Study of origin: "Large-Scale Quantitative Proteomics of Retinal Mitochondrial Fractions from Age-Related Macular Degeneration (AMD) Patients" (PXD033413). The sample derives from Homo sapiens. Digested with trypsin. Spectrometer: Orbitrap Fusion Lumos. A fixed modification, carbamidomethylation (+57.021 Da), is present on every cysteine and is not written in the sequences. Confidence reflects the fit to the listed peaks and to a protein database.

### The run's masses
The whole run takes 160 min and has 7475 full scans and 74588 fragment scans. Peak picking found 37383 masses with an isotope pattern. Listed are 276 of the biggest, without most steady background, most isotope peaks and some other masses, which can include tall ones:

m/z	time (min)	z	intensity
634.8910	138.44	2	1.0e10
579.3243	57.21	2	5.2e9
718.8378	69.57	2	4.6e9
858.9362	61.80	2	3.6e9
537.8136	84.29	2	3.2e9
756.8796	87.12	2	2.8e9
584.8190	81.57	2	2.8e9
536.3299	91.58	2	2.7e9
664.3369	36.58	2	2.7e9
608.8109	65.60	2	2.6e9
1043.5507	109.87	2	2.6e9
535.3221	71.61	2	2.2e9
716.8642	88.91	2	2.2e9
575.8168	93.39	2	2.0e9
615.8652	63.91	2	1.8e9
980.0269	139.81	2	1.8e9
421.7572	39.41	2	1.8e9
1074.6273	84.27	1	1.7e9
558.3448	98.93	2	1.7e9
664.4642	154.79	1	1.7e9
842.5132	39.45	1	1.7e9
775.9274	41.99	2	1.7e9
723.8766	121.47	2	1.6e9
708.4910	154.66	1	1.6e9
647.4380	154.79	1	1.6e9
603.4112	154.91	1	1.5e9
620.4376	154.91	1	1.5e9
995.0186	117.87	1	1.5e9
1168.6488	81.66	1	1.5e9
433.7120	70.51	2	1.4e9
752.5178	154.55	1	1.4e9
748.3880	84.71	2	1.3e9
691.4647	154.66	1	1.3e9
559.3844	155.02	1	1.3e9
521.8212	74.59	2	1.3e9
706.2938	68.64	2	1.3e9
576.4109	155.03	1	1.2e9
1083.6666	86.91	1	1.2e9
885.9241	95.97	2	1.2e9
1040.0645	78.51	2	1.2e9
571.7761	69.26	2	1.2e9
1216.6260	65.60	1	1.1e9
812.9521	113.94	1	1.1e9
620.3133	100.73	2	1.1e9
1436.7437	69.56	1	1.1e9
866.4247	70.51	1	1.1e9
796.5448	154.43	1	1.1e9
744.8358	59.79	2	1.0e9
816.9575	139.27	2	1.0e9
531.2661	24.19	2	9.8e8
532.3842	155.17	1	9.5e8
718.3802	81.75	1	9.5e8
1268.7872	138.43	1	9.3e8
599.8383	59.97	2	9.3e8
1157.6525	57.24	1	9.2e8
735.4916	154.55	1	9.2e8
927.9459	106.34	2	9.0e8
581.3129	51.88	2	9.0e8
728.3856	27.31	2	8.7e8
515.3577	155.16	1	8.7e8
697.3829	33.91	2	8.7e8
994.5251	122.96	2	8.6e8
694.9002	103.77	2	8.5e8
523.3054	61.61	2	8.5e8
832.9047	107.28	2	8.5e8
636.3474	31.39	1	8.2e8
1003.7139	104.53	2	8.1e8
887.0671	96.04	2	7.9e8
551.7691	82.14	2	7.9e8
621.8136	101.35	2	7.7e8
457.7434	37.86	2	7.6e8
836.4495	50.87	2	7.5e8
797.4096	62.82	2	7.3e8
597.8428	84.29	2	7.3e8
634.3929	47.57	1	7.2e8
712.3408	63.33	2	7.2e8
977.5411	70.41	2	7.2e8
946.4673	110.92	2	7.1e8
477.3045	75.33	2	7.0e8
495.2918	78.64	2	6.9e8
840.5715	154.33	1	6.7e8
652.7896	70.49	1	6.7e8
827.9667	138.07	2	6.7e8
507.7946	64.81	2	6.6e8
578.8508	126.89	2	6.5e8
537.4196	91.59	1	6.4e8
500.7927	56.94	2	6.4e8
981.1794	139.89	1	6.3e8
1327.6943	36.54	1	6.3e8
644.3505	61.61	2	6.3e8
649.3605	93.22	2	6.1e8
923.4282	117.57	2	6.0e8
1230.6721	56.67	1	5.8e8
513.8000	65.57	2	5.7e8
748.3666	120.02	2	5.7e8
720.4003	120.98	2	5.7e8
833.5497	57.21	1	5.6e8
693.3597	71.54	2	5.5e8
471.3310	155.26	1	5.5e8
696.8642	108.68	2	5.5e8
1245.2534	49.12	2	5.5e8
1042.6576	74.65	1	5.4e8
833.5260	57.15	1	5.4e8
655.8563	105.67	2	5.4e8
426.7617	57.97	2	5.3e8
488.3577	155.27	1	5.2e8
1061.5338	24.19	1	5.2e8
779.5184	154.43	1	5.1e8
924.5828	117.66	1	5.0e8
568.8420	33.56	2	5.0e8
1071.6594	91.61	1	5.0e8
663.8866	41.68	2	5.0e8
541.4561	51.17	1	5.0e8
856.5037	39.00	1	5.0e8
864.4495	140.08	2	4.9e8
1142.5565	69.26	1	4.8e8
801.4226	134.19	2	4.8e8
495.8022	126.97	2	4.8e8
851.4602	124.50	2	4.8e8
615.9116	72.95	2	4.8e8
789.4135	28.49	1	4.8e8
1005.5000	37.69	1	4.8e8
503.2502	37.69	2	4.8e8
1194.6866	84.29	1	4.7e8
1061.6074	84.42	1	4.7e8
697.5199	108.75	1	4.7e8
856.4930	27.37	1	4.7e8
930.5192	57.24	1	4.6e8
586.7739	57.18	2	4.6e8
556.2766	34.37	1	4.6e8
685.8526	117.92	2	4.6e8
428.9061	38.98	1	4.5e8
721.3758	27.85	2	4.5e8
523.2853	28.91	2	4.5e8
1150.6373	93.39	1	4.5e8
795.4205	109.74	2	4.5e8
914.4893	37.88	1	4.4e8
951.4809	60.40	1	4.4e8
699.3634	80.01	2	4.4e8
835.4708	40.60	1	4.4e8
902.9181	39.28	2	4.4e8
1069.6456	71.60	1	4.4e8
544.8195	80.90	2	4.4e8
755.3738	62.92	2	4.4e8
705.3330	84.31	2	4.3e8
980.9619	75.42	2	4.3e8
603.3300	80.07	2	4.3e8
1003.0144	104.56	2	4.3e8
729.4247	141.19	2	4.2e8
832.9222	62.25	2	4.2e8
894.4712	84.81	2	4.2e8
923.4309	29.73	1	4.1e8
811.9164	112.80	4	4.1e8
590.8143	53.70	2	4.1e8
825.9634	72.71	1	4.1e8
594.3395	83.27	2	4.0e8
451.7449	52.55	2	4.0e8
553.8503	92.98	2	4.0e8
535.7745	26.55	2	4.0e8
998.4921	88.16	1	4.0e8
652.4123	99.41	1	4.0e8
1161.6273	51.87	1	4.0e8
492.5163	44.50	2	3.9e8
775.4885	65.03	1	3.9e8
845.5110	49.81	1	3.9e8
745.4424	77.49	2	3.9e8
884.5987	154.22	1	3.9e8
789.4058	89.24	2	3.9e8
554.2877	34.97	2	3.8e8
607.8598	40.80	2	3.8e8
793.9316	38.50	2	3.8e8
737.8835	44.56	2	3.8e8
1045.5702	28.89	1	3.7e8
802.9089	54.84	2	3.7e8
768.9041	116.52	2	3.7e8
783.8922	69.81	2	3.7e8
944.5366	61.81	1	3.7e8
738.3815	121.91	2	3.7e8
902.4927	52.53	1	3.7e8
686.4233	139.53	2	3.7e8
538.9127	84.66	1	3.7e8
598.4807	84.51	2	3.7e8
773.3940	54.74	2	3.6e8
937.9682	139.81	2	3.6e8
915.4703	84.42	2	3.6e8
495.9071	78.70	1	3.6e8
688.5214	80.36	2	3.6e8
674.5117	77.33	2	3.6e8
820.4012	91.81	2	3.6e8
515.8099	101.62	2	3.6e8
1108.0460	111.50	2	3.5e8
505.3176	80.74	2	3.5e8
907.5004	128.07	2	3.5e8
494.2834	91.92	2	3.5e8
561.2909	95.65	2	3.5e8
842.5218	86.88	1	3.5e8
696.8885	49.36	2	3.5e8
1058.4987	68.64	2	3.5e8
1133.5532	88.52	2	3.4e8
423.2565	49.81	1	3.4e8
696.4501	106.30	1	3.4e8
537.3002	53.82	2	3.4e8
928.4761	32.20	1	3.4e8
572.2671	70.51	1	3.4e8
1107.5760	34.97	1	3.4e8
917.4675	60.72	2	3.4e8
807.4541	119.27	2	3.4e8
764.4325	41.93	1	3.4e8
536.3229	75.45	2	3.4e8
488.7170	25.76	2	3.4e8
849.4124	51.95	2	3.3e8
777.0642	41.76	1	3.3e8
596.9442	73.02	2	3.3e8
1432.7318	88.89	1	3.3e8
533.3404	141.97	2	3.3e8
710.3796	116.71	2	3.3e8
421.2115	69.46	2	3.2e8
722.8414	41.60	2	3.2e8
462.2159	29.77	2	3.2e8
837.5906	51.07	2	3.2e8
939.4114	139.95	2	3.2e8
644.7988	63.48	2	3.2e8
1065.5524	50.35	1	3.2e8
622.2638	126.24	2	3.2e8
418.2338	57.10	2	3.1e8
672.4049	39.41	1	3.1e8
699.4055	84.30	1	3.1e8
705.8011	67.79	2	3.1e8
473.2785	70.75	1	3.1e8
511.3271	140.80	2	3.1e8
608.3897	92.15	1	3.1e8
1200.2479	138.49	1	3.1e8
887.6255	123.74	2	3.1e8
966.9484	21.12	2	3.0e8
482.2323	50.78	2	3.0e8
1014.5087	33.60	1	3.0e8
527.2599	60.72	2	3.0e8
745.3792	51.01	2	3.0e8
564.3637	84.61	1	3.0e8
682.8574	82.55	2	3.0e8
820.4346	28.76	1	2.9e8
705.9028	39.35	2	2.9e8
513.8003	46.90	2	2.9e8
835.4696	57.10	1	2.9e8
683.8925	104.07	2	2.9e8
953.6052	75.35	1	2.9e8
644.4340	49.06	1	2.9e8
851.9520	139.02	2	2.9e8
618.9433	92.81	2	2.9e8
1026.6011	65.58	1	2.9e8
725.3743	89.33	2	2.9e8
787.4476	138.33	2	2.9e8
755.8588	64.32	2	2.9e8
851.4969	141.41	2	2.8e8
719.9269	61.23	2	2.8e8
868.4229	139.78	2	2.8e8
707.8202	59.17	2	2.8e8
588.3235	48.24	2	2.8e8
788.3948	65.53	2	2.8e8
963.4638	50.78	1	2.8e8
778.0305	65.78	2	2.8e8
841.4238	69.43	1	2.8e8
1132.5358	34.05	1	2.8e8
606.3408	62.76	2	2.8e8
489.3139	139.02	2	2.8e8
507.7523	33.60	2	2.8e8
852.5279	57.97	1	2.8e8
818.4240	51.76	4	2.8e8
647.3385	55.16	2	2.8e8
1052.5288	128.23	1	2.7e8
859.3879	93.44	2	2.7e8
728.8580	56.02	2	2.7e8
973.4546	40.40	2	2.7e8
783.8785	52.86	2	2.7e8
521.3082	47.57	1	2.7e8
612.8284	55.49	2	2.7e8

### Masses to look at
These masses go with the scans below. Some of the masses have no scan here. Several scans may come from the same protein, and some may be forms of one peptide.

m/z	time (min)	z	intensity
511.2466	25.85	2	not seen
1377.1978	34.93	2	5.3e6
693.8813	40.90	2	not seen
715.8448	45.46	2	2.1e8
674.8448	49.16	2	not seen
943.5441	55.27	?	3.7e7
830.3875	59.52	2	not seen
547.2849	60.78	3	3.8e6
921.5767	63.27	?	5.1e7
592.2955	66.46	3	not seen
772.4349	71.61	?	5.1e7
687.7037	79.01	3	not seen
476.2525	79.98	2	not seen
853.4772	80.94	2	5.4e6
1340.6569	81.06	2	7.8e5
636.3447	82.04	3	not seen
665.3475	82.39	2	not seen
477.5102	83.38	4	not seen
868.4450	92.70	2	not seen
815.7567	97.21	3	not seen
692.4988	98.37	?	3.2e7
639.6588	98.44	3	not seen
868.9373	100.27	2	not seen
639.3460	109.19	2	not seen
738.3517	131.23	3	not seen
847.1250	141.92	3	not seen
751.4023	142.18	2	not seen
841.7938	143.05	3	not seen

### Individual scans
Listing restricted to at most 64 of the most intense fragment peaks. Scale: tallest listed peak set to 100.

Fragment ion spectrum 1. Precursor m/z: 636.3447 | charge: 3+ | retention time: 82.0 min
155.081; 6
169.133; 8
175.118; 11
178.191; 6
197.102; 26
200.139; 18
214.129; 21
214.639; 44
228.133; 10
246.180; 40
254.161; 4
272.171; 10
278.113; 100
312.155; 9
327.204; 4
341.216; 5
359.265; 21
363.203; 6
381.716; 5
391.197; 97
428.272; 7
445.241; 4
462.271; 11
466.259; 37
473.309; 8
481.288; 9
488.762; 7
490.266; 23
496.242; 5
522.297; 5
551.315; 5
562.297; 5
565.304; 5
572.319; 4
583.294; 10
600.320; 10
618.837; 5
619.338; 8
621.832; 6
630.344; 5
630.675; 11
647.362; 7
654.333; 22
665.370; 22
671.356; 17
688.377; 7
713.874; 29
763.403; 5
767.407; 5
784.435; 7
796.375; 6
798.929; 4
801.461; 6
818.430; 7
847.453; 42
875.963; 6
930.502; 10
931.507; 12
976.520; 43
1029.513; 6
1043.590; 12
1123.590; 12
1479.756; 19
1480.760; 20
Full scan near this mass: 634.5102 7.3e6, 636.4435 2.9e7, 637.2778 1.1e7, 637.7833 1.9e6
Annotated peaks:
m/z 175.118: y1
m/z 272.171: y2
m/z 428.272: y3
m/z 214.639: y3 2+
m/z 600.320: y5
m/z 671.356: y6
m/z 784.435: y7
m/z 931.507: y8
m/z 466.259: y8 2+
m/z 621.832: y11 2+
m/z 713.874: y13 2+
m/z 798.929: y15 2+
m/z 847.453: y16 2+
m/z 565.304: y16 3+
m/z 214.129: b2
m/z 481.288: b5
m/z 665.370: b7
m/z 381.716: b8 2+
m/z 976.520: b10
m/z 488.762: b10 2+
m/z 1123.590: b11
m/z 562.297: b11 2+
m/z 618.837: b12 2+
m/z 1479.756: b15
m/z 818.430: b16 2+
m/z 254.161: y2-H2O
m/z 583.294: y5-NH3
m/z 654.333: y6-NH3
m/z 767.407: y7-NH3
m/z 1029.513: y9-NH3
m/z 197.102: b2-NH3
m/z 647.362: b7-H2O
m/z 630.344: precursor-H2O 3+
m/z 630.675: precursor-NH3 3+
m/z 155.081: int(PG)
m/z 312.155: int(PVD)
m/z 496.242: int(PSPVD)
m/z 1480.760: b15 isotope
Best hit: GRPGLPSPVDFLAGDRPR
Confidence in the match: high, 99%
Source protein: Receptor for retinol uptake STRA6 (STRA6, Q9BX79)

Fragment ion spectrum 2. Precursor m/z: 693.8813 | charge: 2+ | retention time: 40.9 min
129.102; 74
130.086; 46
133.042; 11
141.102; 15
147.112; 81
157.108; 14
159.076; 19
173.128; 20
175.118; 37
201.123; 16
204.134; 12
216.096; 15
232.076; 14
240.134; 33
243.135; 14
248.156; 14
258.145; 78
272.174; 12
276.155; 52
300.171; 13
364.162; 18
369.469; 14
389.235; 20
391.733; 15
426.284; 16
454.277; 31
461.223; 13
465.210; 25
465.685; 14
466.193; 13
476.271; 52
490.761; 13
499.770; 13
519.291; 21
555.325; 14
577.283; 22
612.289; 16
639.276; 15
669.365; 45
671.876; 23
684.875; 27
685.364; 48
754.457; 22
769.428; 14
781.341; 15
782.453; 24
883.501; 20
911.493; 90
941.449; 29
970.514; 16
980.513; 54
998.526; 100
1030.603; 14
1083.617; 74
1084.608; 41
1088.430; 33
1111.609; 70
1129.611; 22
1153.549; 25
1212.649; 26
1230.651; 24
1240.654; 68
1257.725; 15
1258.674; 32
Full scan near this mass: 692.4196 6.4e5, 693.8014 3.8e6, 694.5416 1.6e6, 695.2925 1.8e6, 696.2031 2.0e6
Annotated peaks:
m/z 147.112: y1
m/z 276.155: y2
m/z 389.235: y3
m/z 476.271: y4
m/z 1129.611: y10
m/z 1230.651: y11
m/z 454.277: b4
m/z 555.325: b5
m/z 669.365: b6
m/z 782.453: b7
m/z 391.733: b7 2+
m/z 911.493: b8
m/z 998.526: b9
m/z 499.770: b9 2+
m/z 1111.609: b10
m/z 1240.654: b11
m/z 129.102: y1-H2O
m/z 130.086: y1-NH3
m/z 258.145: y2-H2O
m/z 1212.649: y11-H2O
m/z 980.513: b9-H2O
m/z 490.761: b9-H2O 2+
m/z 426.284: a4
m/z 754.457: a7
m/z 883.501: a8
m/z 1083.617: a10
m/z 684.875: precursor-H2O 2+
m/z 685.364: precursor-NH3 2+
m/z 173.128: int(VT-CO)
m/z 201.123: int(VT)
m/z 216.096: int(TN)
m/z 243.135: int(LE)
Best hit: RTPVTNLESLEK
Confidence in the match: high, 99%
Source protein: Retinol dehydrogenase 5 (RDH5, Q92781)

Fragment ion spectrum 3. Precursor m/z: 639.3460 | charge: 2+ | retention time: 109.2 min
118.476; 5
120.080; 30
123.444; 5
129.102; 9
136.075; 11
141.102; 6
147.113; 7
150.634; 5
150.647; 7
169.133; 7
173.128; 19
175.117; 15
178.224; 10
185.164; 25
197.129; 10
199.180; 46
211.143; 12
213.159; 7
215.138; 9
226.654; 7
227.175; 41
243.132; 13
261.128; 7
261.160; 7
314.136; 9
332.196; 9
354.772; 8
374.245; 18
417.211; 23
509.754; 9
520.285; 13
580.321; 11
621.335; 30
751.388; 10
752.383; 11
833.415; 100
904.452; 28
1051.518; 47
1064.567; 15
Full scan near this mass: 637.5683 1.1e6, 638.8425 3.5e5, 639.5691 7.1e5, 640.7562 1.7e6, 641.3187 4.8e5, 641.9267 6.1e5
Annotated peaks:
m/z 175.117: y1
m/z 520.285: y4
m/z 621.335: y5
m/z 833.415: y7
m/z 417.211: y7 2+
m/z 904.452: y8
m/z 1051.518: y9
m/z 227.175: b2
m/z 374.245: b3
m/z 199.180: a2
m/z 261.160: int(LF)
m/z 314.136: int(PDT)
m/z 332.196: int(LFA)
m/z 120.080: imm F
Best hit: LLFAPDTPFTR
Confidence in the match: high, 99%
Source protein: Phospholipid-transporting ATPase ABCA7 (ABCA7, Q8IZY2)

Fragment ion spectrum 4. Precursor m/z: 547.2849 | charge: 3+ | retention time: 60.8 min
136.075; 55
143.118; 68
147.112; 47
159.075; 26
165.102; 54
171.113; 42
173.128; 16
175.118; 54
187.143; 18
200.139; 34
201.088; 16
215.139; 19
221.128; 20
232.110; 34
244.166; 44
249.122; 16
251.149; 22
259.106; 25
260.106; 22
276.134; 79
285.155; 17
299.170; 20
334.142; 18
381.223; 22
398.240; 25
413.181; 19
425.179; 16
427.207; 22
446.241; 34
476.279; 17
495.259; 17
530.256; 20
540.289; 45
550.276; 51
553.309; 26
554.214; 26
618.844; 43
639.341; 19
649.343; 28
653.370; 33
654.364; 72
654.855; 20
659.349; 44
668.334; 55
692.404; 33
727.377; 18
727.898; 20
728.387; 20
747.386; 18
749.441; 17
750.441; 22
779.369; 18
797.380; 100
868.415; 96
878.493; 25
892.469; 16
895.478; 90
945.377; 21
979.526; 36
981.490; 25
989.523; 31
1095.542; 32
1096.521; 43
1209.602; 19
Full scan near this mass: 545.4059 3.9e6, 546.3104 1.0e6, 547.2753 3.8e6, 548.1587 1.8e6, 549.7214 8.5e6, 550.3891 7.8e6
Annotated peaks:
m/z 147.112: y1
m/z 244.166: y2
m/z 381.223: y3
m/z 553.309: y5
m/z 668.334: y6
m/z 797.380: y7
m/z 868.415: y8
m/z 981.490: y9
m/z 1095.542: y10
m/z 276.134: b2
m/z 446.241: b4
m/z 659.349: b6
m/z 779.369: y7-H2O
m/z 259.106: b2-NH3
m/z 285.155: int(AVN)
m/z 299.170: int(QVA)
m/z 398.240: int(QVAV)
m/z 425.179: int(DTAH)
Best hit: FQVAVNLAEDTAHPK
Confidence in the match: high, 99%
Source protein: E3 ubiquitin-protein ligase TRIM4 (TRIM4, Q9C037)

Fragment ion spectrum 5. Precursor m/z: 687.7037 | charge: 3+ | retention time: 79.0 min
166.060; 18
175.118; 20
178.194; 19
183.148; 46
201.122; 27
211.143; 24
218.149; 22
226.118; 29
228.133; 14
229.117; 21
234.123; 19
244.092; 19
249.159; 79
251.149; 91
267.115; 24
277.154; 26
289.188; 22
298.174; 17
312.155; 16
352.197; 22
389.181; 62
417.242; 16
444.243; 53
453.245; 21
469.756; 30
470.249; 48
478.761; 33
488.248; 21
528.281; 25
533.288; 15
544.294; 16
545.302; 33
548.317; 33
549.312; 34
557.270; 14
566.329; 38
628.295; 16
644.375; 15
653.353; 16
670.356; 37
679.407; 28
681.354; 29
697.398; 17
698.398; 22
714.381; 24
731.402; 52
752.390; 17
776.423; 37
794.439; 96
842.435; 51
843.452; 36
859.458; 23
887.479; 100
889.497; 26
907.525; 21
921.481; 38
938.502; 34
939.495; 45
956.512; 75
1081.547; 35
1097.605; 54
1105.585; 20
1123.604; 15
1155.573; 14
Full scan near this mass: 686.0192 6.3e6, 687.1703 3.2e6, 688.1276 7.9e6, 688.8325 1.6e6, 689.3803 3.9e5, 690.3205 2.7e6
Annotated peaks:
m/z 218.149: y2
m/z 289.188: y3
m/z 417.242: y4
m/z 545.302: y5
m/z 644.375: y6
m/z 731.402: y7
m/z 859.458: y8
m/z 956.512: y9
m/z 478.761: y9 2+
m/z 251.149: b2
m/z 352.197: b3
m/z 453.245: b4
m/z 566.329: b5
m/z 679.407: b6
m/z 794.439: b7
m/z 907.525: b8
m/z 1105.585: b10
m/z 201.122: y2-NH3
m/z 528.281: y5-NH3
m/z 714.381: y7-NH3
m/z 842.435: y8-NH3
m/z 938.502: y9-H2O
m/z 939.495: y9-NH3
m/z 469.756: y9-H2O 2+
m/z 470.249: y9-NH3 2+
m/z 548.317: b5-H2O
m/z 776.423: b7-H2O
m/z 544.294: b10-H2O 2+
m/z 226.118: int(PQ)
m/z 228.133: int(VQ)
m/z 229.117: int(LD)
m/z 312.155: int(DIT[Dehydrated])
Best hit: LHTTLLDIT[Dehydrated]DPQSVQQAAK
Confidence in the match: low, 45%
Could also be: LHTTLLDITD[Dehydrated]PQSVQQAAK, low, 40%; LHTTLLD[Dehydrated]ITDPQSVQQAAK, very low, 5%
These differ only in where the modification sits.
Source protein: Retinol dehydrogenase 5 (RDH5, Q92781)

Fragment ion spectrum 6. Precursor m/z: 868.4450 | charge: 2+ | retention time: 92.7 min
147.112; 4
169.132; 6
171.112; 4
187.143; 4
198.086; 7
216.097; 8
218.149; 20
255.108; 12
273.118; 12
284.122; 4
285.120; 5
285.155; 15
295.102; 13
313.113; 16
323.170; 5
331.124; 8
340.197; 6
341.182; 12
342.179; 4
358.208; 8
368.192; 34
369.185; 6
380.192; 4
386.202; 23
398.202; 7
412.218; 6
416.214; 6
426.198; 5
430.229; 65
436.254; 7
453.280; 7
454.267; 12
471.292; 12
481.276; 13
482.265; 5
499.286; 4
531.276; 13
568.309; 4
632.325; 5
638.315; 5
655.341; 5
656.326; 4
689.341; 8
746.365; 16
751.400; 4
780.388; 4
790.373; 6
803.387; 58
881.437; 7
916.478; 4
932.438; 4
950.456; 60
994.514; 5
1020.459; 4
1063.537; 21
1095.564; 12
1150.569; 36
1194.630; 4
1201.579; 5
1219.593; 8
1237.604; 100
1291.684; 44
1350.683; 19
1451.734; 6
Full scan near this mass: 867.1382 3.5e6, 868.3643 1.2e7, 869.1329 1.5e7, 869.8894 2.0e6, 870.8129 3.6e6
Annotated peaks:
m/z 147.112: y1
m/z 218.149: y2
m/z 430.229: y4
m/z 531.276: y5
m/z 632.325: y6
m/z 689.341: y7
m/z 746.365: y8
m/z 803.387: y9
m/z 950.456: y10
m/z 1063.537: y11
m/z 1150.569: y12
m/z 1237.604: y13
m/z 1350.683: y14
m/z 1451.734: y15
m/z 171.112: b2
m/z 285.155: b3
m/z 386.202: b4
m/z 499.286: b5
m/z 412.218: y4-H2O
m/z 932.438: y10-H2O
m/z 1219.593: y13-H2O
m/z 368.192: b4-H2O
m/z 481.276: b5-H2O
m/z 568.309: b6-H2O
m/z 655.341: b7-H2O
m/z 656.326: b7-NH3
m/z 916.478: b9-NH3
m/z 358.208: a4
m/z 471.292: a5
m/z 198.086: int(NT-H2O)
m/z 216.097: int(NT)
m/z 255.108: int(GNT-H2O)
m/z 273.118: int(GNT)
m/z 284.122: int(PDA)
m/z 416.214: int(NTIS)
Best hit: LGNTISSLFGGGTTPDAK
Confidence in the match: high, 99%
Source protein: Hypoxia up-regulated protein 1 (HYOU1, Q9Y4L1)
Probably mixed in: EGGSIPVTLTFQEATGK, charge 2, m/z 867.95; its peaks: b4 331.124, y7 780.388, y8 881.437, y9 994.514, y10 1095.564, y11 1194.630, y12 1291.684

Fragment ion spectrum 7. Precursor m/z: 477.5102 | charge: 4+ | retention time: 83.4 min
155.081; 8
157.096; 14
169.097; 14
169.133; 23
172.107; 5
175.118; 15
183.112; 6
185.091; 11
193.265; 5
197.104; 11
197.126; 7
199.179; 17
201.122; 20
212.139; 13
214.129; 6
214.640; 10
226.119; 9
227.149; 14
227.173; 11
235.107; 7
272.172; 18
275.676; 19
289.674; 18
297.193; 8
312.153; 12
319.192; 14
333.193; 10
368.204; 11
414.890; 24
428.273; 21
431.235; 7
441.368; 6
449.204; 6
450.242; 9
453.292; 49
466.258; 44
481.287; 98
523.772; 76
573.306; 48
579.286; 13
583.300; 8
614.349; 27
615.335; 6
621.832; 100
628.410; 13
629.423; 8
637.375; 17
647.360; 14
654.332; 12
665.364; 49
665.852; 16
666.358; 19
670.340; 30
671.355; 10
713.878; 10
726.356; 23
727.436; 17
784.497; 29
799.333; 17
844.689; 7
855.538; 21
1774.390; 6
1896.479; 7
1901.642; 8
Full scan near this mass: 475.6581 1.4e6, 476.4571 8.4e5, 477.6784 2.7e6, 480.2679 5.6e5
The same neutral mass as scan 1, in a different charge state. Recurring here: that scan's y1, y2, y3, y3 2+, y6, y8 2+, y11 2+ and y13 2+.
Annotated peaks:
m/z 175.118: y1
m/z 272.172: y2
m/z 428.273: y3
m/z 214.640: y3 2+
m/z 671.355: y6
m/z 466.258: y8 2+
m/z 523.772: y9 2+
m/z 573.306: y10 2+
m/z 621.832: y11 2+
m/z 414.890: y11 3+
m/z 713.878: y13 2+
m/z 214.129: b2
m/z 368.204: b4
m/z 481.287: b5
m/z 289.674: b6 2+
m/z 333.193: b7 2+
m/z 583.300: y5-NH3
m/z 654.332: y6-NH3
m/z 197.104: b2-NH3
m/z 647.360: b7-H2O
m/z 453.292: a5
m/z 155.081: int(PG)
m/z 157.096: int(PS-CO)
m/z 169.133: int(PV-CO)
m/z 185.091: int(PS)
m/z 197.126: int(PV)
m/z 312.153: int(PVD)
Best hit: GRPGLPSPVDFLAGDRPR
Confidence in the match: high, 99%
Source protein: Receptor for retinol uptake STRA6 (STRA6, Q9BX79)

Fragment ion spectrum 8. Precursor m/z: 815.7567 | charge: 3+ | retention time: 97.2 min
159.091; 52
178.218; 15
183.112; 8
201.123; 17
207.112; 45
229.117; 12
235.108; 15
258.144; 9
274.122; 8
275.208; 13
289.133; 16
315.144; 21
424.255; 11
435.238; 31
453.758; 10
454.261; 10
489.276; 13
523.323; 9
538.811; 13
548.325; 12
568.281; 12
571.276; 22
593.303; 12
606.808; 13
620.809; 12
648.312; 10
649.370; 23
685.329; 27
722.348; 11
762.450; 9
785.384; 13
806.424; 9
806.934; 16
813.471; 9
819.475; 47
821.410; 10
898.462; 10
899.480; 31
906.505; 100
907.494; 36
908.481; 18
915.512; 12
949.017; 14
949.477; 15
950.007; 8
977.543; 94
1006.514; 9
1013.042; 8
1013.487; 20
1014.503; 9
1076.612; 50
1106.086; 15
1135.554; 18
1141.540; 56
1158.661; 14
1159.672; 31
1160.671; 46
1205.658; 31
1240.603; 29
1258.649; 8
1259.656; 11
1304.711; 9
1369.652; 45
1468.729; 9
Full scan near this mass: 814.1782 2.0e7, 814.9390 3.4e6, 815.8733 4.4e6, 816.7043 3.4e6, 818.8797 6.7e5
Annotated peaks: none made
Best hit: unidentified

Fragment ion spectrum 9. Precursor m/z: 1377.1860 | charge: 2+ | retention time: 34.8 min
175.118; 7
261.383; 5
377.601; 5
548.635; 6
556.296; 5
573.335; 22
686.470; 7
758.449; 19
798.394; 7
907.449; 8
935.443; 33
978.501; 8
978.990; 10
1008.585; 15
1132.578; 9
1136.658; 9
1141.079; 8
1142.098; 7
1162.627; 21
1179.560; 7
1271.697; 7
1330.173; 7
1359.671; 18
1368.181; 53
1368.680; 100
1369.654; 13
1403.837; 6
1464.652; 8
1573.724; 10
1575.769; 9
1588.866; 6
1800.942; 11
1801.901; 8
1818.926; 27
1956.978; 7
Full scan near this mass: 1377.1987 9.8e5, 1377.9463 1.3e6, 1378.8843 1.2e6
Annotated peaks:
m/z 175.118: y1
m/z 573.335: y5
m/z 758.449: y7
m/z 1008.585: y9
m/z 1136.658: y10
m/z 1818.926: y17
m/z 978.501: y18 2+
m/z 1141.079: y21 2+
m/z 798.394: b8
m/z 935.443: b9
m/z 1179.560: b11
m/z 1464.652: b15
m/z 1271.697: y11-H2O
m/z 1800.942: y17-H2O
m/z 1801.901: y17-NH3
m/z 1132.578: y21-NH3 2+
m/z 907.449: a9
m/z 1368.181: precursor-H2O 2+
m/z 1368.680: precursor-NH3 2+
Best hit: GVAMNPVEHPFGGGNH[Oxidation]QHIGKPSTIR
Confidence in the match: very low, 35%
Source protein: Large ribosomal subunit protein uL2 (RPL8, P62917), if the peptide is right

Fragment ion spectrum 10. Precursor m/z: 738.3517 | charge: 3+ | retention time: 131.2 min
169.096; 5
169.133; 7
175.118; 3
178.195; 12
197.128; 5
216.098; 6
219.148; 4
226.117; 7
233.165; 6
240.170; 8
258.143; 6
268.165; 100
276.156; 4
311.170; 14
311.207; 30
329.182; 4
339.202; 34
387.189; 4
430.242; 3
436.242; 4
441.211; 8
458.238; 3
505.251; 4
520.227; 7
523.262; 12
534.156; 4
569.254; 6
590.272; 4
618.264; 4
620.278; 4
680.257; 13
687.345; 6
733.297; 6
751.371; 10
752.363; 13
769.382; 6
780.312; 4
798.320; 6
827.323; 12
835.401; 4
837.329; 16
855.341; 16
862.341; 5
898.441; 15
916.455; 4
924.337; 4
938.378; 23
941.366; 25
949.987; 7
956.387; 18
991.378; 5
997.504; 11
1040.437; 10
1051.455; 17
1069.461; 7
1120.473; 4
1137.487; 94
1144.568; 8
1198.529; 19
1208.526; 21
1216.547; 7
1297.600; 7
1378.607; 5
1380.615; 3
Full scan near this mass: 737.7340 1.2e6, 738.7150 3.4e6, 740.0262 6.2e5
Annotated peaks: none made
Best hit: unidentified

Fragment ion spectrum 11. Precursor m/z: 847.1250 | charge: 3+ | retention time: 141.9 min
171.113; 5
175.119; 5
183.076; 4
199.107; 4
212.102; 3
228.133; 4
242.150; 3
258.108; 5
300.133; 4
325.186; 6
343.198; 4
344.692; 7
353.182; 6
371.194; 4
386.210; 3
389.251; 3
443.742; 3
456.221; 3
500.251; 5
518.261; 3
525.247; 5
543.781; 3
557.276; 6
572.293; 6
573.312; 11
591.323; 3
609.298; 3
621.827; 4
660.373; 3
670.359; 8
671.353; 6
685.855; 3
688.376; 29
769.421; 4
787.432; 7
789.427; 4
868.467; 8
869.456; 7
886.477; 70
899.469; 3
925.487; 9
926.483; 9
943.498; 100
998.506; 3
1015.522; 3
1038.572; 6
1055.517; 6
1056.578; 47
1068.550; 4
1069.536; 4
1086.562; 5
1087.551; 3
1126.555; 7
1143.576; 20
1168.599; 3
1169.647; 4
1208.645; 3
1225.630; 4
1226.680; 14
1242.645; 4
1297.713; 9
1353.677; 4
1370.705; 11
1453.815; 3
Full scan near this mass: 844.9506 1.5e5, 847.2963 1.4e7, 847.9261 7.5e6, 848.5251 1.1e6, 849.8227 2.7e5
Annotated peaks:
m/z 175.119: y1
m/z 389.251: y3
m/z 591.323: y4
m/z 344.692: y5 2+
m/z 789.427: y6
m/z 886.477: y7
m/z 443.742: y7 2+
m/z 943.498: y8
m/z 1056.578: y9
m/z 1226.680: y11
m/z 1297.713: y12
m/z 1453.815: y14
m/z 258.108: b3
m/z 371.194: b4
m/z 518.261: b5
m/z 787.432: b8
m/z 1015.522: b10
m/z 1086.562: b11
m/z 1143.576: b12
m/z 1242.645: b13
m/z 1370.705: b15
m/z 573.312: y4-H2O
m/z 671.353: y5-NH3
m/z 386.210: y6-H2O 2+
m/z 868.467: y7-H2O
m/z 869.456: y7-NH3
m/z 925.487: y8-H2O
m/z 926.483: y8-NH3
m/z 1038.572: y9-H2O
m/z 183.076: b2-H2O
m/z 353.182: b4-H2O
m/z 500.251: b5-H2O
m/z 557.276: b6-H2O
m/z 670.359: b7-H2O
m/z 769.421: b8-H2O
m/z 1068.550: b11-H2O
m/z 1069.536: b11-NH3
m/z 1126.555: b12-NH3
m/z 1225.630: b13-NH3
m/z 1353.677: b15-NH3
m/z 343.198: a4
m/z 171.113: int(GL)
m/z 199.107: int(PT)
m/z 228.133: int(AGV)
m/z 242.150: int(AGL)
m/z 300.133: int(PW[Oxidation])
Best hit: EAGLFGLVNNAGVAGIIGPTPW[Oxidation]LTR
Confidence in the match: fairly high, 90%
Source protein: Retinol dehydrogenase 5 (RDH5, Q92781)

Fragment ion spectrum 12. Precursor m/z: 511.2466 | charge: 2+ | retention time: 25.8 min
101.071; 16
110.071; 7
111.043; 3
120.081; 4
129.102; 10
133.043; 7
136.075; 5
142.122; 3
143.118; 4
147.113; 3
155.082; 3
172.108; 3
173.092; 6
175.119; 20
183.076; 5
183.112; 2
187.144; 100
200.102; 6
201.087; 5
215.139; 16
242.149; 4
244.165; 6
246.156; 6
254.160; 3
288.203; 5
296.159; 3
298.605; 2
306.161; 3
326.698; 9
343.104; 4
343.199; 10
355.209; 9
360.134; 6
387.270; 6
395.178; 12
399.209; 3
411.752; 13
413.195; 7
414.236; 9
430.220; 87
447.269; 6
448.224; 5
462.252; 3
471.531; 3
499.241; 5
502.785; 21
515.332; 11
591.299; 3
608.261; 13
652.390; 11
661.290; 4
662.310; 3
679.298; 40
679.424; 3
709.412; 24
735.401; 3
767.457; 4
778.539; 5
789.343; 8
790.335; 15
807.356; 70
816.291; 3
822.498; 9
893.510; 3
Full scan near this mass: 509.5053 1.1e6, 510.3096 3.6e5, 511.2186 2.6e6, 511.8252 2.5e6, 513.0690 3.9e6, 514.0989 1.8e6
Annotated peaks:
m/z 175.119: y1
m/z 246.156: y2
m/z 608.261: y4
m/z 679.298: y5
m/z 807.356: y6
m/z 215.139: b2
m/z 343.199: b3
m/z 414.236: b4
m/z 430.220: y3-H2O
m/z 790.335: y6-NH3
m/z 187.144: a2
m/z 172.108: int(QA-CO)
m/z 200.102: int(QA)
m/z 242.149: int(LQ)
m/z 360.134: int(QAC)
m/z 101.071: imm Q
m/z 133.043: imm C(cam)
Best hit: TLQACW[Oxidation]AR
Confidence in the match: fairly high, 90%
Source protein: Retinol dehydrogenase 5 (RDH5, Q92781)

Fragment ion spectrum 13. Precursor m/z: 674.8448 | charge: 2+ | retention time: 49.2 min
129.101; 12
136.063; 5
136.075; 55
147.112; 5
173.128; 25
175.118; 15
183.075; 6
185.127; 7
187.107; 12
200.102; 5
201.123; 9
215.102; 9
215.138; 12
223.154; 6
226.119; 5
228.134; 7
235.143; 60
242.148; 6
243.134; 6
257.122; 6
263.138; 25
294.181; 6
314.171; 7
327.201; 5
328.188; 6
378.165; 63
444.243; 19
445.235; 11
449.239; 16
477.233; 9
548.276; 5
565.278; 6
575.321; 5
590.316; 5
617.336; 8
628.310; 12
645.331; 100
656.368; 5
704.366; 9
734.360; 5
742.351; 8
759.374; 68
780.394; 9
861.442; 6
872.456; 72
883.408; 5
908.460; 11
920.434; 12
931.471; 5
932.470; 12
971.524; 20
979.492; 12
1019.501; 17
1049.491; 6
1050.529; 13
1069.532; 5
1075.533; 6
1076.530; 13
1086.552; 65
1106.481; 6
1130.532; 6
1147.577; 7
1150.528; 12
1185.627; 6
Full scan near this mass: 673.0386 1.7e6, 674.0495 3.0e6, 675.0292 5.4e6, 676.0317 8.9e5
Annotated peaks:
m/z 175.118: y1
m/z 548.276: y5
m/z 645.331: y6
m/z 759.374: y7
m/z 872.456: y8
m/z 971.524: y9
m/z 1086.552: y10
m/z 1185.627: y11
m/z 263.138: b2
m/z 378.165: b3
m/z 477.233: b4
m/z 590.316: b5
m/z 704.366: b6
m/z 628.310: y6-NH3
m/z 742.351: y7-NH3
m/z 1069.532: y10-NH3
m/z 235.143: a2
m/z 449.239: a4
m/z 187.107: int(VD-CO)
m/z 215.102: int(VD)
m/z 228.134: int(LN)
m/z 314.171: int(VDV)
m/z 327.201: int(VLN)
m/z 328.188: int(DVL)
m/z 136.075: imm Y
Best hit: YVDVLNPSGTQR
Confidence in the match: high, 99%
Source protein: Protein transport protein Sec16A (SEC16A, O15027)
Probably mixed in: ALIAAQYSGAQVR, charge 2, m/z 674.37; its peaks: b2 185.127, y6 617.336, y7 780.394, y8 908.460, y9 979.492, y10 1050.529

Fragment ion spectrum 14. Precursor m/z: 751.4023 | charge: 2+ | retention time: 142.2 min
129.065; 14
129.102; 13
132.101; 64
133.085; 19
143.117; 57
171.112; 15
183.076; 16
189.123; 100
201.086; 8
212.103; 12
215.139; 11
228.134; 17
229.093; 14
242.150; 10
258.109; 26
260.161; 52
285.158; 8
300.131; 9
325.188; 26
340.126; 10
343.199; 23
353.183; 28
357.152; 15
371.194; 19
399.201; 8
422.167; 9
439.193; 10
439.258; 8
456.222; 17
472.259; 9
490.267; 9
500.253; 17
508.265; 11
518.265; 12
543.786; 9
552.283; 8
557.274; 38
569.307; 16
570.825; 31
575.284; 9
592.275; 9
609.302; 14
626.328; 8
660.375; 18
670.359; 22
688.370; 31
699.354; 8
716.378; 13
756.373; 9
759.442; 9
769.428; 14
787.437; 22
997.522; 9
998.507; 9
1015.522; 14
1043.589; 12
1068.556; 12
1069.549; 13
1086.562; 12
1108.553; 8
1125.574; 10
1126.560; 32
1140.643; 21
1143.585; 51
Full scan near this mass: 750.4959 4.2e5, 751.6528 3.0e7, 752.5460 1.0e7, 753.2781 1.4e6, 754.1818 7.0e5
Relative to scan 11, the neutral mass is about 1037.56 Da lighter. Recurring here: that scan's b3, b4, b5, b8, b10, b11 and b12. Shifted by that mass: that scan's y11 to 189.123 (y2 here).
Annotated peaks:
m/z 132.101: y1
m/z 189.123: y2
m/z 260.161: y3
m/z 201.086: b2
m/z 258.109: b3
m/z 371.194: b4
m/z 518.265: b5
m/z 575.284: b6
m/z 688.370: b7
m/z 787.437: b8
m/z 1015.522: b10
m/z 1086.562: b11
m/z 1143.585: b12
m/z 171.112: y2-H2O
m/z 242.150: y3-H2O
m/z 183.076: b2-H2O
m/z 353.183: b4-H2O
m/z 500.253: b5-H2O
m/z 557.274: b6-H2O
m/z 670.359: b7-H2O
m/z 769.428: b8-H2O
m/z 997.522: b10-H2O
m/z 998.507: b10-NH3
m/z 1068.556: b11-H2O
m/z 1069.549: b11-NH3
m/z 1125.574: b12-H2O
m/z 1126.560: b12-NH3
m/z 343.199: a4
m/z 490.267: a5
m/z 660.375: a7
m/z 759.442: a8
m/z 129.065: int(AG)
m/z 228.134: int(AGV)
m/z 229.093: int(NN)
m/z 285.158: int(GVAG)
m/z 300.131: int(NNA)
m/z 357.152: int(NNAG)
m/z 399.201: int(VNNA)
Best hit: EAGLFGLVNNAGVAGI
Confidence in the match: high, 99%
Source protein: Retinol dehydrogenase 5 (RDH5, Q92781)

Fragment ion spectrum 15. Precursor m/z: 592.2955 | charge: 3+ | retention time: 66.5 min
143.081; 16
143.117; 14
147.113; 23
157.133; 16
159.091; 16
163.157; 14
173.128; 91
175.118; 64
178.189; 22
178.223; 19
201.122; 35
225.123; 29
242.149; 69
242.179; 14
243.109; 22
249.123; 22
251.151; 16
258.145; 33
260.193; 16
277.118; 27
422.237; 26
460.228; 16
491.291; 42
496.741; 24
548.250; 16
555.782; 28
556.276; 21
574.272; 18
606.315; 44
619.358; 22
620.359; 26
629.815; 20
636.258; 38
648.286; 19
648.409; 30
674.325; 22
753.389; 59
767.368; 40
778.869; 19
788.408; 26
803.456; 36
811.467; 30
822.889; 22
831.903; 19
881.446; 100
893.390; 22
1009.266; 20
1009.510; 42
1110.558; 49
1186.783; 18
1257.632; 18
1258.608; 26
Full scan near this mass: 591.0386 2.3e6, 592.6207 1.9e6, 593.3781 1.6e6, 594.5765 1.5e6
Annotated peaks:
m/z 175.118: y1
m/z 491.291: y4
m/z 606.315: y5
m/z 753.389: y6
m/z 881.446: y7
m/z 1009.510: y8
m/z 1110.558: y9
m/z 555.782: y9 2+
m/z 1257.632: y10
m/z 767.368: y12 2+
m/z 242.149: b2
m/z 496.741: y8-NH3 2+
m/z 822.889: y13-NH3 2+
m/z 225.123: b2-NH3
m/z 249.123: int(FT)
m/z 277.118: int(EF)
Best hit: LQEFFTQQFDTSKR
Confidence in the match: high, 99%
Source protein: Bridge-like lipid transfer protein family member 1 (BLTP1, Q2LD37)

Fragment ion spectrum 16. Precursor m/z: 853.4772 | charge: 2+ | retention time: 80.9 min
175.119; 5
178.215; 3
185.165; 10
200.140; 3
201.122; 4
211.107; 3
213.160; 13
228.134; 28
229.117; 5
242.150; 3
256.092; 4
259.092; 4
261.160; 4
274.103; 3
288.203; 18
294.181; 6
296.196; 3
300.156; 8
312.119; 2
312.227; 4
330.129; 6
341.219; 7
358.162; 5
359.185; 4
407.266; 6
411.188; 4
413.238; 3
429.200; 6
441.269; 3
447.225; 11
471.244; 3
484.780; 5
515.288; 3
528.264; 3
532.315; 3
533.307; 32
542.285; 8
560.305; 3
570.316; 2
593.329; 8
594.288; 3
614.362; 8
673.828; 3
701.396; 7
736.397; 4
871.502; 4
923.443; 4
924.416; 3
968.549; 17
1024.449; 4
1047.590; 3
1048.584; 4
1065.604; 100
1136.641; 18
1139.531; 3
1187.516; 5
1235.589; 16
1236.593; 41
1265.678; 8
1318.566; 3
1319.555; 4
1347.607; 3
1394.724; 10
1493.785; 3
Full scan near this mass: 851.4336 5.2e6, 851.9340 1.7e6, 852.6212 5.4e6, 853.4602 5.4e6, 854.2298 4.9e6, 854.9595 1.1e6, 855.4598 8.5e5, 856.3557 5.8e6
Annotated peaks:
m/z 175.119: y1
m/z 614.362: y6
m/z 701.396: y7
m/z 871.502: y9
m/z 968.549: y10
m/z 484.780: y10 2+
m/z 1065.604: y11
m/z 533.307: y11 2+
m/z 1136.641: y12
m/z 1265.678: y13
m/z 1394.724: y14
m/z 1493.785: y15
m/z 213.160: b2
m/z 312.227: b3
m/z 441.269: b4
m/z 570.316: b5
m/z 1047.590: y11-H2O
m/z 1048.584: y11-NH3
m/z 560.305: y12-NH3 2+
m/z 185.165: a2
m/z 201.122: int(LS)
m/z 211.107: int(VE-H2O)
m/z 229.117: int(VE)
m/z 259.092: int(EE)
m/z 312.119: int(EEA-H2O)
m/z 330.129: int(EEA)
m/z 358.162: int(VEE)
m/z 429.200: int(VEEA)
m/z 471.244: int(LVEE)
Best hit: VLVEEAPPGLSPGVSVR
Confidence in the match: high, 99%
Source protein: Phospholipid-transporting ATPase ABCA7 (ABCA7, Q8IZY2)

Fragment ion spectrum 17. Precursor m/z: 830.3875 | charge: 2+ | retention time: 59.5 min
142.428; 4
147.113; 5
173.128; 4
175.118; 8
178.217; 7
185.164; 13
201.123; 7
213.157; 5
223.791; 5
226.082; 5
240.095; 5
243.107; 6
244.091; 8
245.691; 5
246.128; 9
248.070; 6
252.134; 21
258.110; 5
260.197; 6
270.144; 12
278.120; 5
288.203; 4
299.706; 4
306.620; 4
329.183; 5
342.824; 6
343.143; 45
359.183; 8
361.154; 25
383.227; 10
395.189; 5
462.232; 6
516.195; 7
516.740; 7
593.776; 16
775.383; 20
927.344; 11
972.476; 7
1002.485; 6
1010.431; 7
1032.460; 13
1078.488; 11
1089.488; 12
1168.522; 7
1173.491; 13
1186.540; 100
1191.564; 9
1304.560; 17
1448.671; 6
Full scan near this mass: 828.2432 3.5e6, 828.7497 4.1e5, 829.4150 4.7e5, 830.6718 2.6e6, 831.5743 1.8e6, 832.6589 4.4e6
Annotated peaks:
m/z 147.113: y1
m/z 260.197: y2
m/z 775.383: y7
m/z 1032.460: y9
m/z 516.740: y9 2+
m/z 1089.488: y10
m/z 1186.540: y11
m/z 593.776: y11 2+
m/z 201.123: b2
m/z 361.154: b3
m/z 1168.522: y11-H2O
m/z 343.143: b3-H2O
m/z 173.128: a2
m/z 248.070: int(SC)
m/z 252.134: int(PGP)
m/z 516.195: int(PTSDD)
Best hit: LSCIPGPCPTSDDLK
Confidence in the match: high, 99%
Source protein: Bridge-like lipid transfer protein family member 1 (BLTP1, Q2LD37)

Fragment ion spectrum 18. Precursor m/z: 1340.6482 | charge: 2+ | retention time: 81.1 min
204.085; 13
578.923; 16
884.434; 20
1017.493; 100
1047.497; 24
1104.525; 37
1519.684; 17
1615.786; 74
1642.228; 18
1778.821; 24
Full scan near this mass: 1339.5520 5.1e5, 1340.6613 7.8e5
Annotated peaks:
m/z 1017.493: y11
m/z 1104.525: y12
m/z 1615.786: y17
m/z 1778.821: y18
m/z 884.434: b9-H2O
m/z 1047.497: b10-H2O
Best hit: GELETLGTTYPAETLSPGGNATQSGTK
Confidence in the match: low, 60%
Source protein: Bridge-like lipid transfer protein family member 1 (BLTP1, Q2LD37), if the peptide is right

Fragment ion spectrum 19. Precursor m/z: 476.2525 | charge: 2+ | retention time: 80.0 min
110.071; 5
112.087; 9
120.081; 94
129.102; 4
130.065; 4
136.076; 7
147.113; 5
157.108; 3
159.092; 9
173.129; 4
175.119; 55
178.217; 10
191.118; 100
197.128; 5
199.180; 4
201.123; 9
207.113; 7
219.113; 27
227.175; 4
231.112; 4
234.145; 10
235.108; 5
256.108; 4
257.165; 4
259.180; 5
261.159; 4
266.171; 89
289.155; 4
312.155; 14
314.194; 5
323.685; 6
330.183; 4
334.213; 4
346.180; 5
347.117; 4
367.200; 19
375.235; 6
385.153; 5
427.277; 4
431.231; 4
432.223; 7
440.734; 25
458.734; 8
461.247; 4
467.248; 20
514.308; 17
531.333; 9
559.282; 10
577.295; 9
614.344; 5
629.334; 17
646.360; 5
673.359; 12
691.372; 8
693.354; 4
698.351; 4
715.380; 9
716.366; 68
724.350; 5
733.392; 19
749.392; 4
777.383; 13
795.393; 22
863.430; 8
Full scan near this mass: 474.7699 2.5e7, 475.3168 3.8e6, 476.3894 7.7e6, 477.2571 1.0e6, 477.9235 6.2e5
Annotated peaks:
m/z 175.119: y1
m/z 531.333: y4
m/z 266.171: y4 2+
m/z 646.360: y5
m/z 323.685: y5 2+
m/z 733.392: y6
m/z 367.200: y6 2+
m/z 440.734: y7 2+
m/z 219.113: b2
m/z 777.383: b7
m/z 157.108: y1-H2O
m/z 314.194: y2-NH3
m/z 427.277: y3-NH3
m/z 514.308: y4-NH3
m/z 257.165: y4-H2O 2+
m/z 629.334: y5-NH3
m/z 715.380: y6-H2O
m/z 716.366: y6-NH3
m/z 863.430: y7-NH3
m/z 432.223: y7-NH3 2+
m/z 191.118: a2
m/z 749.392: a7
m/z 467.248: precursor-H2O 2+
m/z 173.129: int(SL-CO)
m/z 201.123: int(SL)
m/z 207.113: int(FS-CO)
m/z 235.108: int(FS)
m/z 112.087: imm R-NH3
m/z 120.081: imm F
Best hit: AFSDSLRR
Confidence in the match: fairly high, 90%
Could also be: AFSDSIRR, very low, 5%
The I/L forms fit the peaks equally well.
Source protein: Retinol dehydrogenase 5 (RDH5, Q92781) (or a close relative)

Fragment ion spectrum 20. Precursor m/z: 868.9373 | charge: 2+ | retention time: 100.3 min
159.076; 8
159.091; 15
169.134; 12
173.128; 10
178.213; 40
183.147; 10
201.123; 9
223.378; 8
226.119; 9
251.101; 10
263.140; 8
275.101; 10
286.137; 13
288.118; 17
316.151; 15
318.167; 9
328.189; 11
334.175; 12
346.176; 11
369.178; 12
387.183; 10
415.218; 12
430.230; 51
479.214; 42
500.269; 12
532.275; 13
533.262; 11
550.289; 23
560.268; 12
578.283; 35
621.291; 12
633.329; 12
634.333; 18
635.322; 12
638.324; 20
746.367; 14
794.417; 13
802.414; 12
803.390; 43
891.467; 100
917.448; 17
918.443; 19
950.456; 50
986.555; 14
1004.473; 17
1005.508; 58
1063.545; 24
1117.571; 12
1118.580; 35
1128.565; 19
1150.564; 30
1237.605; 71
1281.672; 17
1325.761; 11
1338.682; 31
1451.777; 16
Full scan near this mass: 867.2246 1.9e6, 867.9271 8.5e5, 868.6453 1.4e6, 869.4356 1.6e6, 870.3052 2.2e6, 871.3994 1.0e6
Compared with scan 6, the neutral mass is about 0.98 Da heavier. Shared peaks include scan 6's y4, y8, y9, y10, y11, y12 and y13. Moved by the same mass: scan 6's b3 to 286.137, b4 to 387.183, b5 to 500.269.
Annotated peaks:
m/z 430.230: y4
m/z 746.367: y8
m/z 803.390: y9
m/z 950.456: y10
m/z 1063.545: y11
m/z 532.275: y11 2+
m/z 1150.564: y12
m/z 1237.605: y13
m/z 286.137: b3
m/z 387.183: b4
m/z 500.269: b5
m/z 201.123: y2-NH3
m/z 316.151: y3-NH3
m/z 369.178: b4-H2O
m/z 917.448: b9-NH3
Best hit: LGN[Deamidated]TISSLFGGGTTPDAK
Confidence in the match: fairly high, 95%
Source protein: Hypoxia up-regulated protein 1 (HYOU1, Q9Y4L1)

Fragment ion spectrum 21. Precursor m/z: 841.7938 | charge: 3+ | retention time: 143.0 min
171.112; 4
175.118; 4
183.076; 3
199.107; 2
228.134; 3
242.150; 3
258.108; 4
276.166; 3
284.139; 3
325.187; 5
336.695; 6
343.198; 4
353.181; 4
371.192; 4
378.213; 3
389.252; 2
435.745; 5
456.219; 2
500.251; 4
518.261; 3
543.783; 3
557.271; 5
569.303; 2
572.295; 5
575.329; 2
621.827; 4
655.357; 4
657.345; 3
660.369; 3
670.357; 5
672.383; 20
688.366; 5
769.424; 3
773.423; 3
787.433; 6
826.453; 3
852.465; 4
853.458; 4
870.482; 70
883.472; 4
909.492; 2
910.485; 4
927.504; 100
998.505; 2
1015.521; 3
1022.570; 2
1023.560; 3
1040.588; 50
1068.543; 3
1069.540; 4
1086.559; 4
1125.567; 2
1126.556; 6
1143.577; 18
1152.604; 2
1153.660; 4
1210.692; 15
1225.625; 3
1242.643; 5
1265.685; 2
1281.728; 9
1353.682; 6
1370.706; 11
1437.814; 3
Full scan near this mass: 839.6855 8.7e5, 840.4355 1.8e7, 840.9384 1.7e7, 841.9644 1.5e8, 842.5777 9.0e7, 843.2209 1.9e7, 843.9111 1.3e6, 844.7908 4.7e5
Relative to scan 11, the neutral mass is about 15.99 Da lighter. Recurring here: scan 11's b8, b10, b11, b12, b13, b15, y1 and y3. Shifted by that mass, divided by the ion's charge: scan 11's y4 to 575.329, y5 2+ to 336.695, y6 to 773.423, y7 to 870.482, y7 2+ to 435.745.
Annotated peaks:
m/z 175.118: y1
m/z 276.166: y2
m/z 389.252: y3
m/z 575.329: y4
m/z 672.383: y5
m/z 336.695: y5 2+
m/z 773.423: y6
m/z 870.482: y7
m/z 435.745: y7 2+
m/z 927.504: y8
m/z 1040.588: y9
m/z 1210.692: y11
m/z 1281.728: y12
m/z 1437.814: y14
m/z 258.108: b3
m/z 371.192: b4
m/z 518.261: b5
m/z 688.366: b7
m/z 787.433: b8
m/z 1015.521: b10
m/z 1086.559: b11
m/z 1143.577: b12
m/z 1242.643: b13
m/z 1370.706: b15
m/z 655.357: y5-NH3
m/z 378.213: y6-H2O 2+
m/z 852.465: y7-H2O
m/z 853.458: y7-NH3
m/z 909.492: y8-H2O
m/z 910.485: y8-NH3
m/z 1022.570: y9-H2O
m/z 1023.560: y9-NH3
m/z 183.076: b2-H2O
m/z 353.181: b4-H2O
m/z 500.251: b5-H2O
m/z 557.271: b6-H2O
m/z 670.357: b7-H2O
m/z 769.424: b8-H2O
m/z 883.472: b9-H2O
m/z 1068.543: b11-H2O
m/z 1069.540: b11-NH3
m/z 1125.567: b12-H2O
m/z 1126.556: b12-NH3
m/z 1225.625: b13-NH3
m/z 1353.682: b15-NH3
m/z 343.198: a4
m/z 660.369: a7
m/z 171.112: int(GL)
m/z 199.107: int(PT)
m/z 228.134: int(AGV)
m/z 242.150: int(AGL)
m/z 284.139: int(PW)
Best hit: EAGLFGLVNNAGVAGIIGPTPWLTR
Confidence in the match: high, 99%
Source protein: Retinol dehydrogenase 5 (RDH5, Q92781)

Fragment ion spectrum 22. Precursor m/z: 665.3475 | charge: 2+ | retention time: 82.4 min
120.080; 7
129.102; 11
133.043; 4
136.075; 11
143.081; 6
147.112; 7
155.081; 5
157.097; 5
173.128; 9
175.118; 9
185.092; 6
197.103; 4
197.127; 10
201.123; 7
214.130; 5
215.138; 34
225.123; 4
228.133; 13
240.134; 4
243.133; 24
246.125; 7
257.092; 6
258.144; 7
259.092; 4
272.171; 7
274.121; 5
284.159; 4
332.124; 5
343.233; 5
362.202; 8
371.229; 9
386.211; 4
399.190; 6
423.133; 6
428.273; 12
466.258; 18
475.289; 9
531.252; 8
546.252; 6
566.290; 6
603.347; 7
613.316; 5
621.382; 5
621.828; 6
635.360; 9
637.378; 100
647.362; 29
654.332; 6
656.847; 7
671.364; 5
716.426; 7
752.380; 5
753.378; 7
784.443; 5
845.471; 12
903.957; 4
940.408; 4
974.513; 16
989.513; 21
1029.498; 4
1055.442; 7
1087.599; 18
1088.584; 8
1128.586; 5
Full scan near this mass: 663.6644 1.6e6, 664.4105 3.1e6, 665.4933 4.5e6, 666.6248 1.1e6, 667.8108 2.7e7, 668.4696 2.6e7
Relative to scan 7, the neutral mass is about 577.33 Da lighter. The peaks in common include that scan's y1, y2, y3, y6, y8 2+ and y11 2+.
Annotated peaks:
m/z 175.118: y1
m/z 272.171: y2
m/z 428.273: y3
m/z 671.364: y6
m/z 784.443: y7
m/z 466.258: y8 2+
m/z 621.828: y11 2+
m/z 185.092: b2
m/z 284.159: b3
m/z 399.190: b4
m/z 546.252: b5
m/z 654.332: y6-NH3
m/z 1029.498: y9-NH3
m/z 1128.586: y10-NH3
m/z 613.316: y11-NH3 2+
m/z 157.097: a2
m/z 120.080: imm F
Best hit: SPVDFLAGDRPR
Confidence in the match: high, 99%
Source protein: Receptor for retinol uptake STRA6 (STRA6, Q9BX79)

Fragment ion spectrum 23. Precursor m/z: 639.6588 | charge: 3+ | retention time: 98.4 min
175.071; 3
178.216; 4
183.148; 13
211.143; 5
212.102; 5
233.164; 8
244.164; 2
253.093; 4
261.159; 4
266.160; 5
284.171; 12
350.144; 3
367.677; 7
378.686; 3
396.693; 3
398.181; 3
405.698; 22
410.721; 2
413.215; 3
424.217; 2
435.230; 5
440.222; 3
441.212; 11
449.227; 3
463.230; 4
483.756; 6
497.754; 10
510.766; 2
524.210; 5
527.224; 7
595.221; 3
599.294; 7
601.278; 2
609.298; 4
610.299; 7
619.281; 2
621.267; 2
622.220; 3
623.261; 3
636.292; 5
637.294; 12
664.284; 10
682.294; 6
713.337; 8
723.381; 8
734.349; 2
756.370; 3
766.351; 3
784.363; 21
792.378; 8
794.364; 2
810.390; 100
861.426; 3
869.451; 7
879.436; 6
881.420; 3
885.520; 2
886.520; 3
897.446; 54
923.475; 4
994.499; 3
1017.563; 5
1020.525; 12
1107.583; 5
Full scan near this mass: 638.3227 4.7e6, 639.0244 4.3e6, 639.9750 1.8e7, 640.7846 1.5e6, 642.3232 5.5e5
Annotated peaks: none made
Best hit: no confident match

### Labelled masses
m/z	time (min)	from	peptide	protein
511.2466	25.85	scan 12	TLQACW[Oxidation]AR	RDH5
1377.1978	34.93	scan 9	GVAMNPVEHPFGGGNH[Oxidation]QHIGKPSTIR (only a guess)	RPL8, if the peptide is right
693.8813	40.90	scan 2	RTPVTNLESLEK	RDH5
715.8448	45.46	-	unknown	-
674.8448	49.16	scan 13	YVDVLNPSGTQR	SEC16A
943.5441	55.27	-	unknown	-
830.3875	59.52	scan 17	LSCIPGPCPTSDDLK	BLTP1
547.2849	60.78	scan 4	FQVAVNLAEDTAHPK	TRIM4
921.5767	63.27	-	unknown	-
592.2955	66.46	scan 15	LQEFFTQQFDTSKR	BLTP1
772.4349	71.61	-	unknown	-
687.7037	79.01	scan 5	LHTTLLDIT[Dehydrated]DPQSVQQAAK (site uncertain)	RDH5
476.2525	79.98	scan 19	AFSDSLRR	RDH5 (or a close relative)
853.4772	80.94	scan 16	VLVEEAPPGLSPGVSVR	ABCA7
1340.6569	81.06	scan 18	GELETLGTTYPAETLSPGGNATQSGTK (uncertain)	BLTP1, if the peptide is right
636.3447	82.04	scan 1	GRPGLPSPVDFLAGDRPR	STRA6
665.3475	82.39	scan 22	SPVDFLAGDRPR	STRA6
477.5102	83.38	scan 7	GRPGLPSPVDFLAGDRPR	STRA6
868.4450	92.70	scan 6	LGNTISSLFGGGTTPDAK	HYOU1
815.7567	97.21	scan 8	unknown	-
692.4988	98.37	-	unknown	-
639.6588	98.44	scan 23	unknown	-
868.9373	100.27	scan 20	LGN[Deamidated]TISSLFGGGTTPDAK	HYOU1
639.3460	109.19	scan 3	LLFAPDTPFTR	ABCA7
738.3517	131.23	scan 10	unknown	-
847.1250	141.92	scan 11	EAGLFGLVNNAGVAGIIGPTPW[Oxidation]LTR	RDH5
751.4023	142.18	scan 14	EAGLFGLVNNAGVAGI	RDH5
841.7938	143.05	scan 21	EAGLFGLVNNAGVAGIIGPTPWLTR	RDH5

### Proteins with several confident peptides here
- Scans 1, 7 and 22: 2 peptides of Receptor for retinol uptake STRA6 (STRA6, Q9BX79). These scans cover residues 83-100 of its 667 residues.
- Scans 2, 5, 11, 12, 14, 19 and 21: 6 peptides of Retinol dehydrogenase 5 (RDH5, Q92781). These scans cover residues 76-94, 102-126, 184-191 and 209-228 of its 318 residues. 1 of the peptides could also come from a close relative.
- Scans 3 and 16: 2 peptides of Phospholipid-transporting ATPase ABCA7 (ABCA7, Q8IZY2). These scans cover residues 295-305 and 794-810 of its 2146 residues.
- Scans 15 and 17: 2 peptides of Bridge-like lipid transfer protein family member 1 (BLTP1, Q2LD37). These scans cover residues 975-989 and 4576-4589 of its 5005 residues. Scan 18 may belong here too.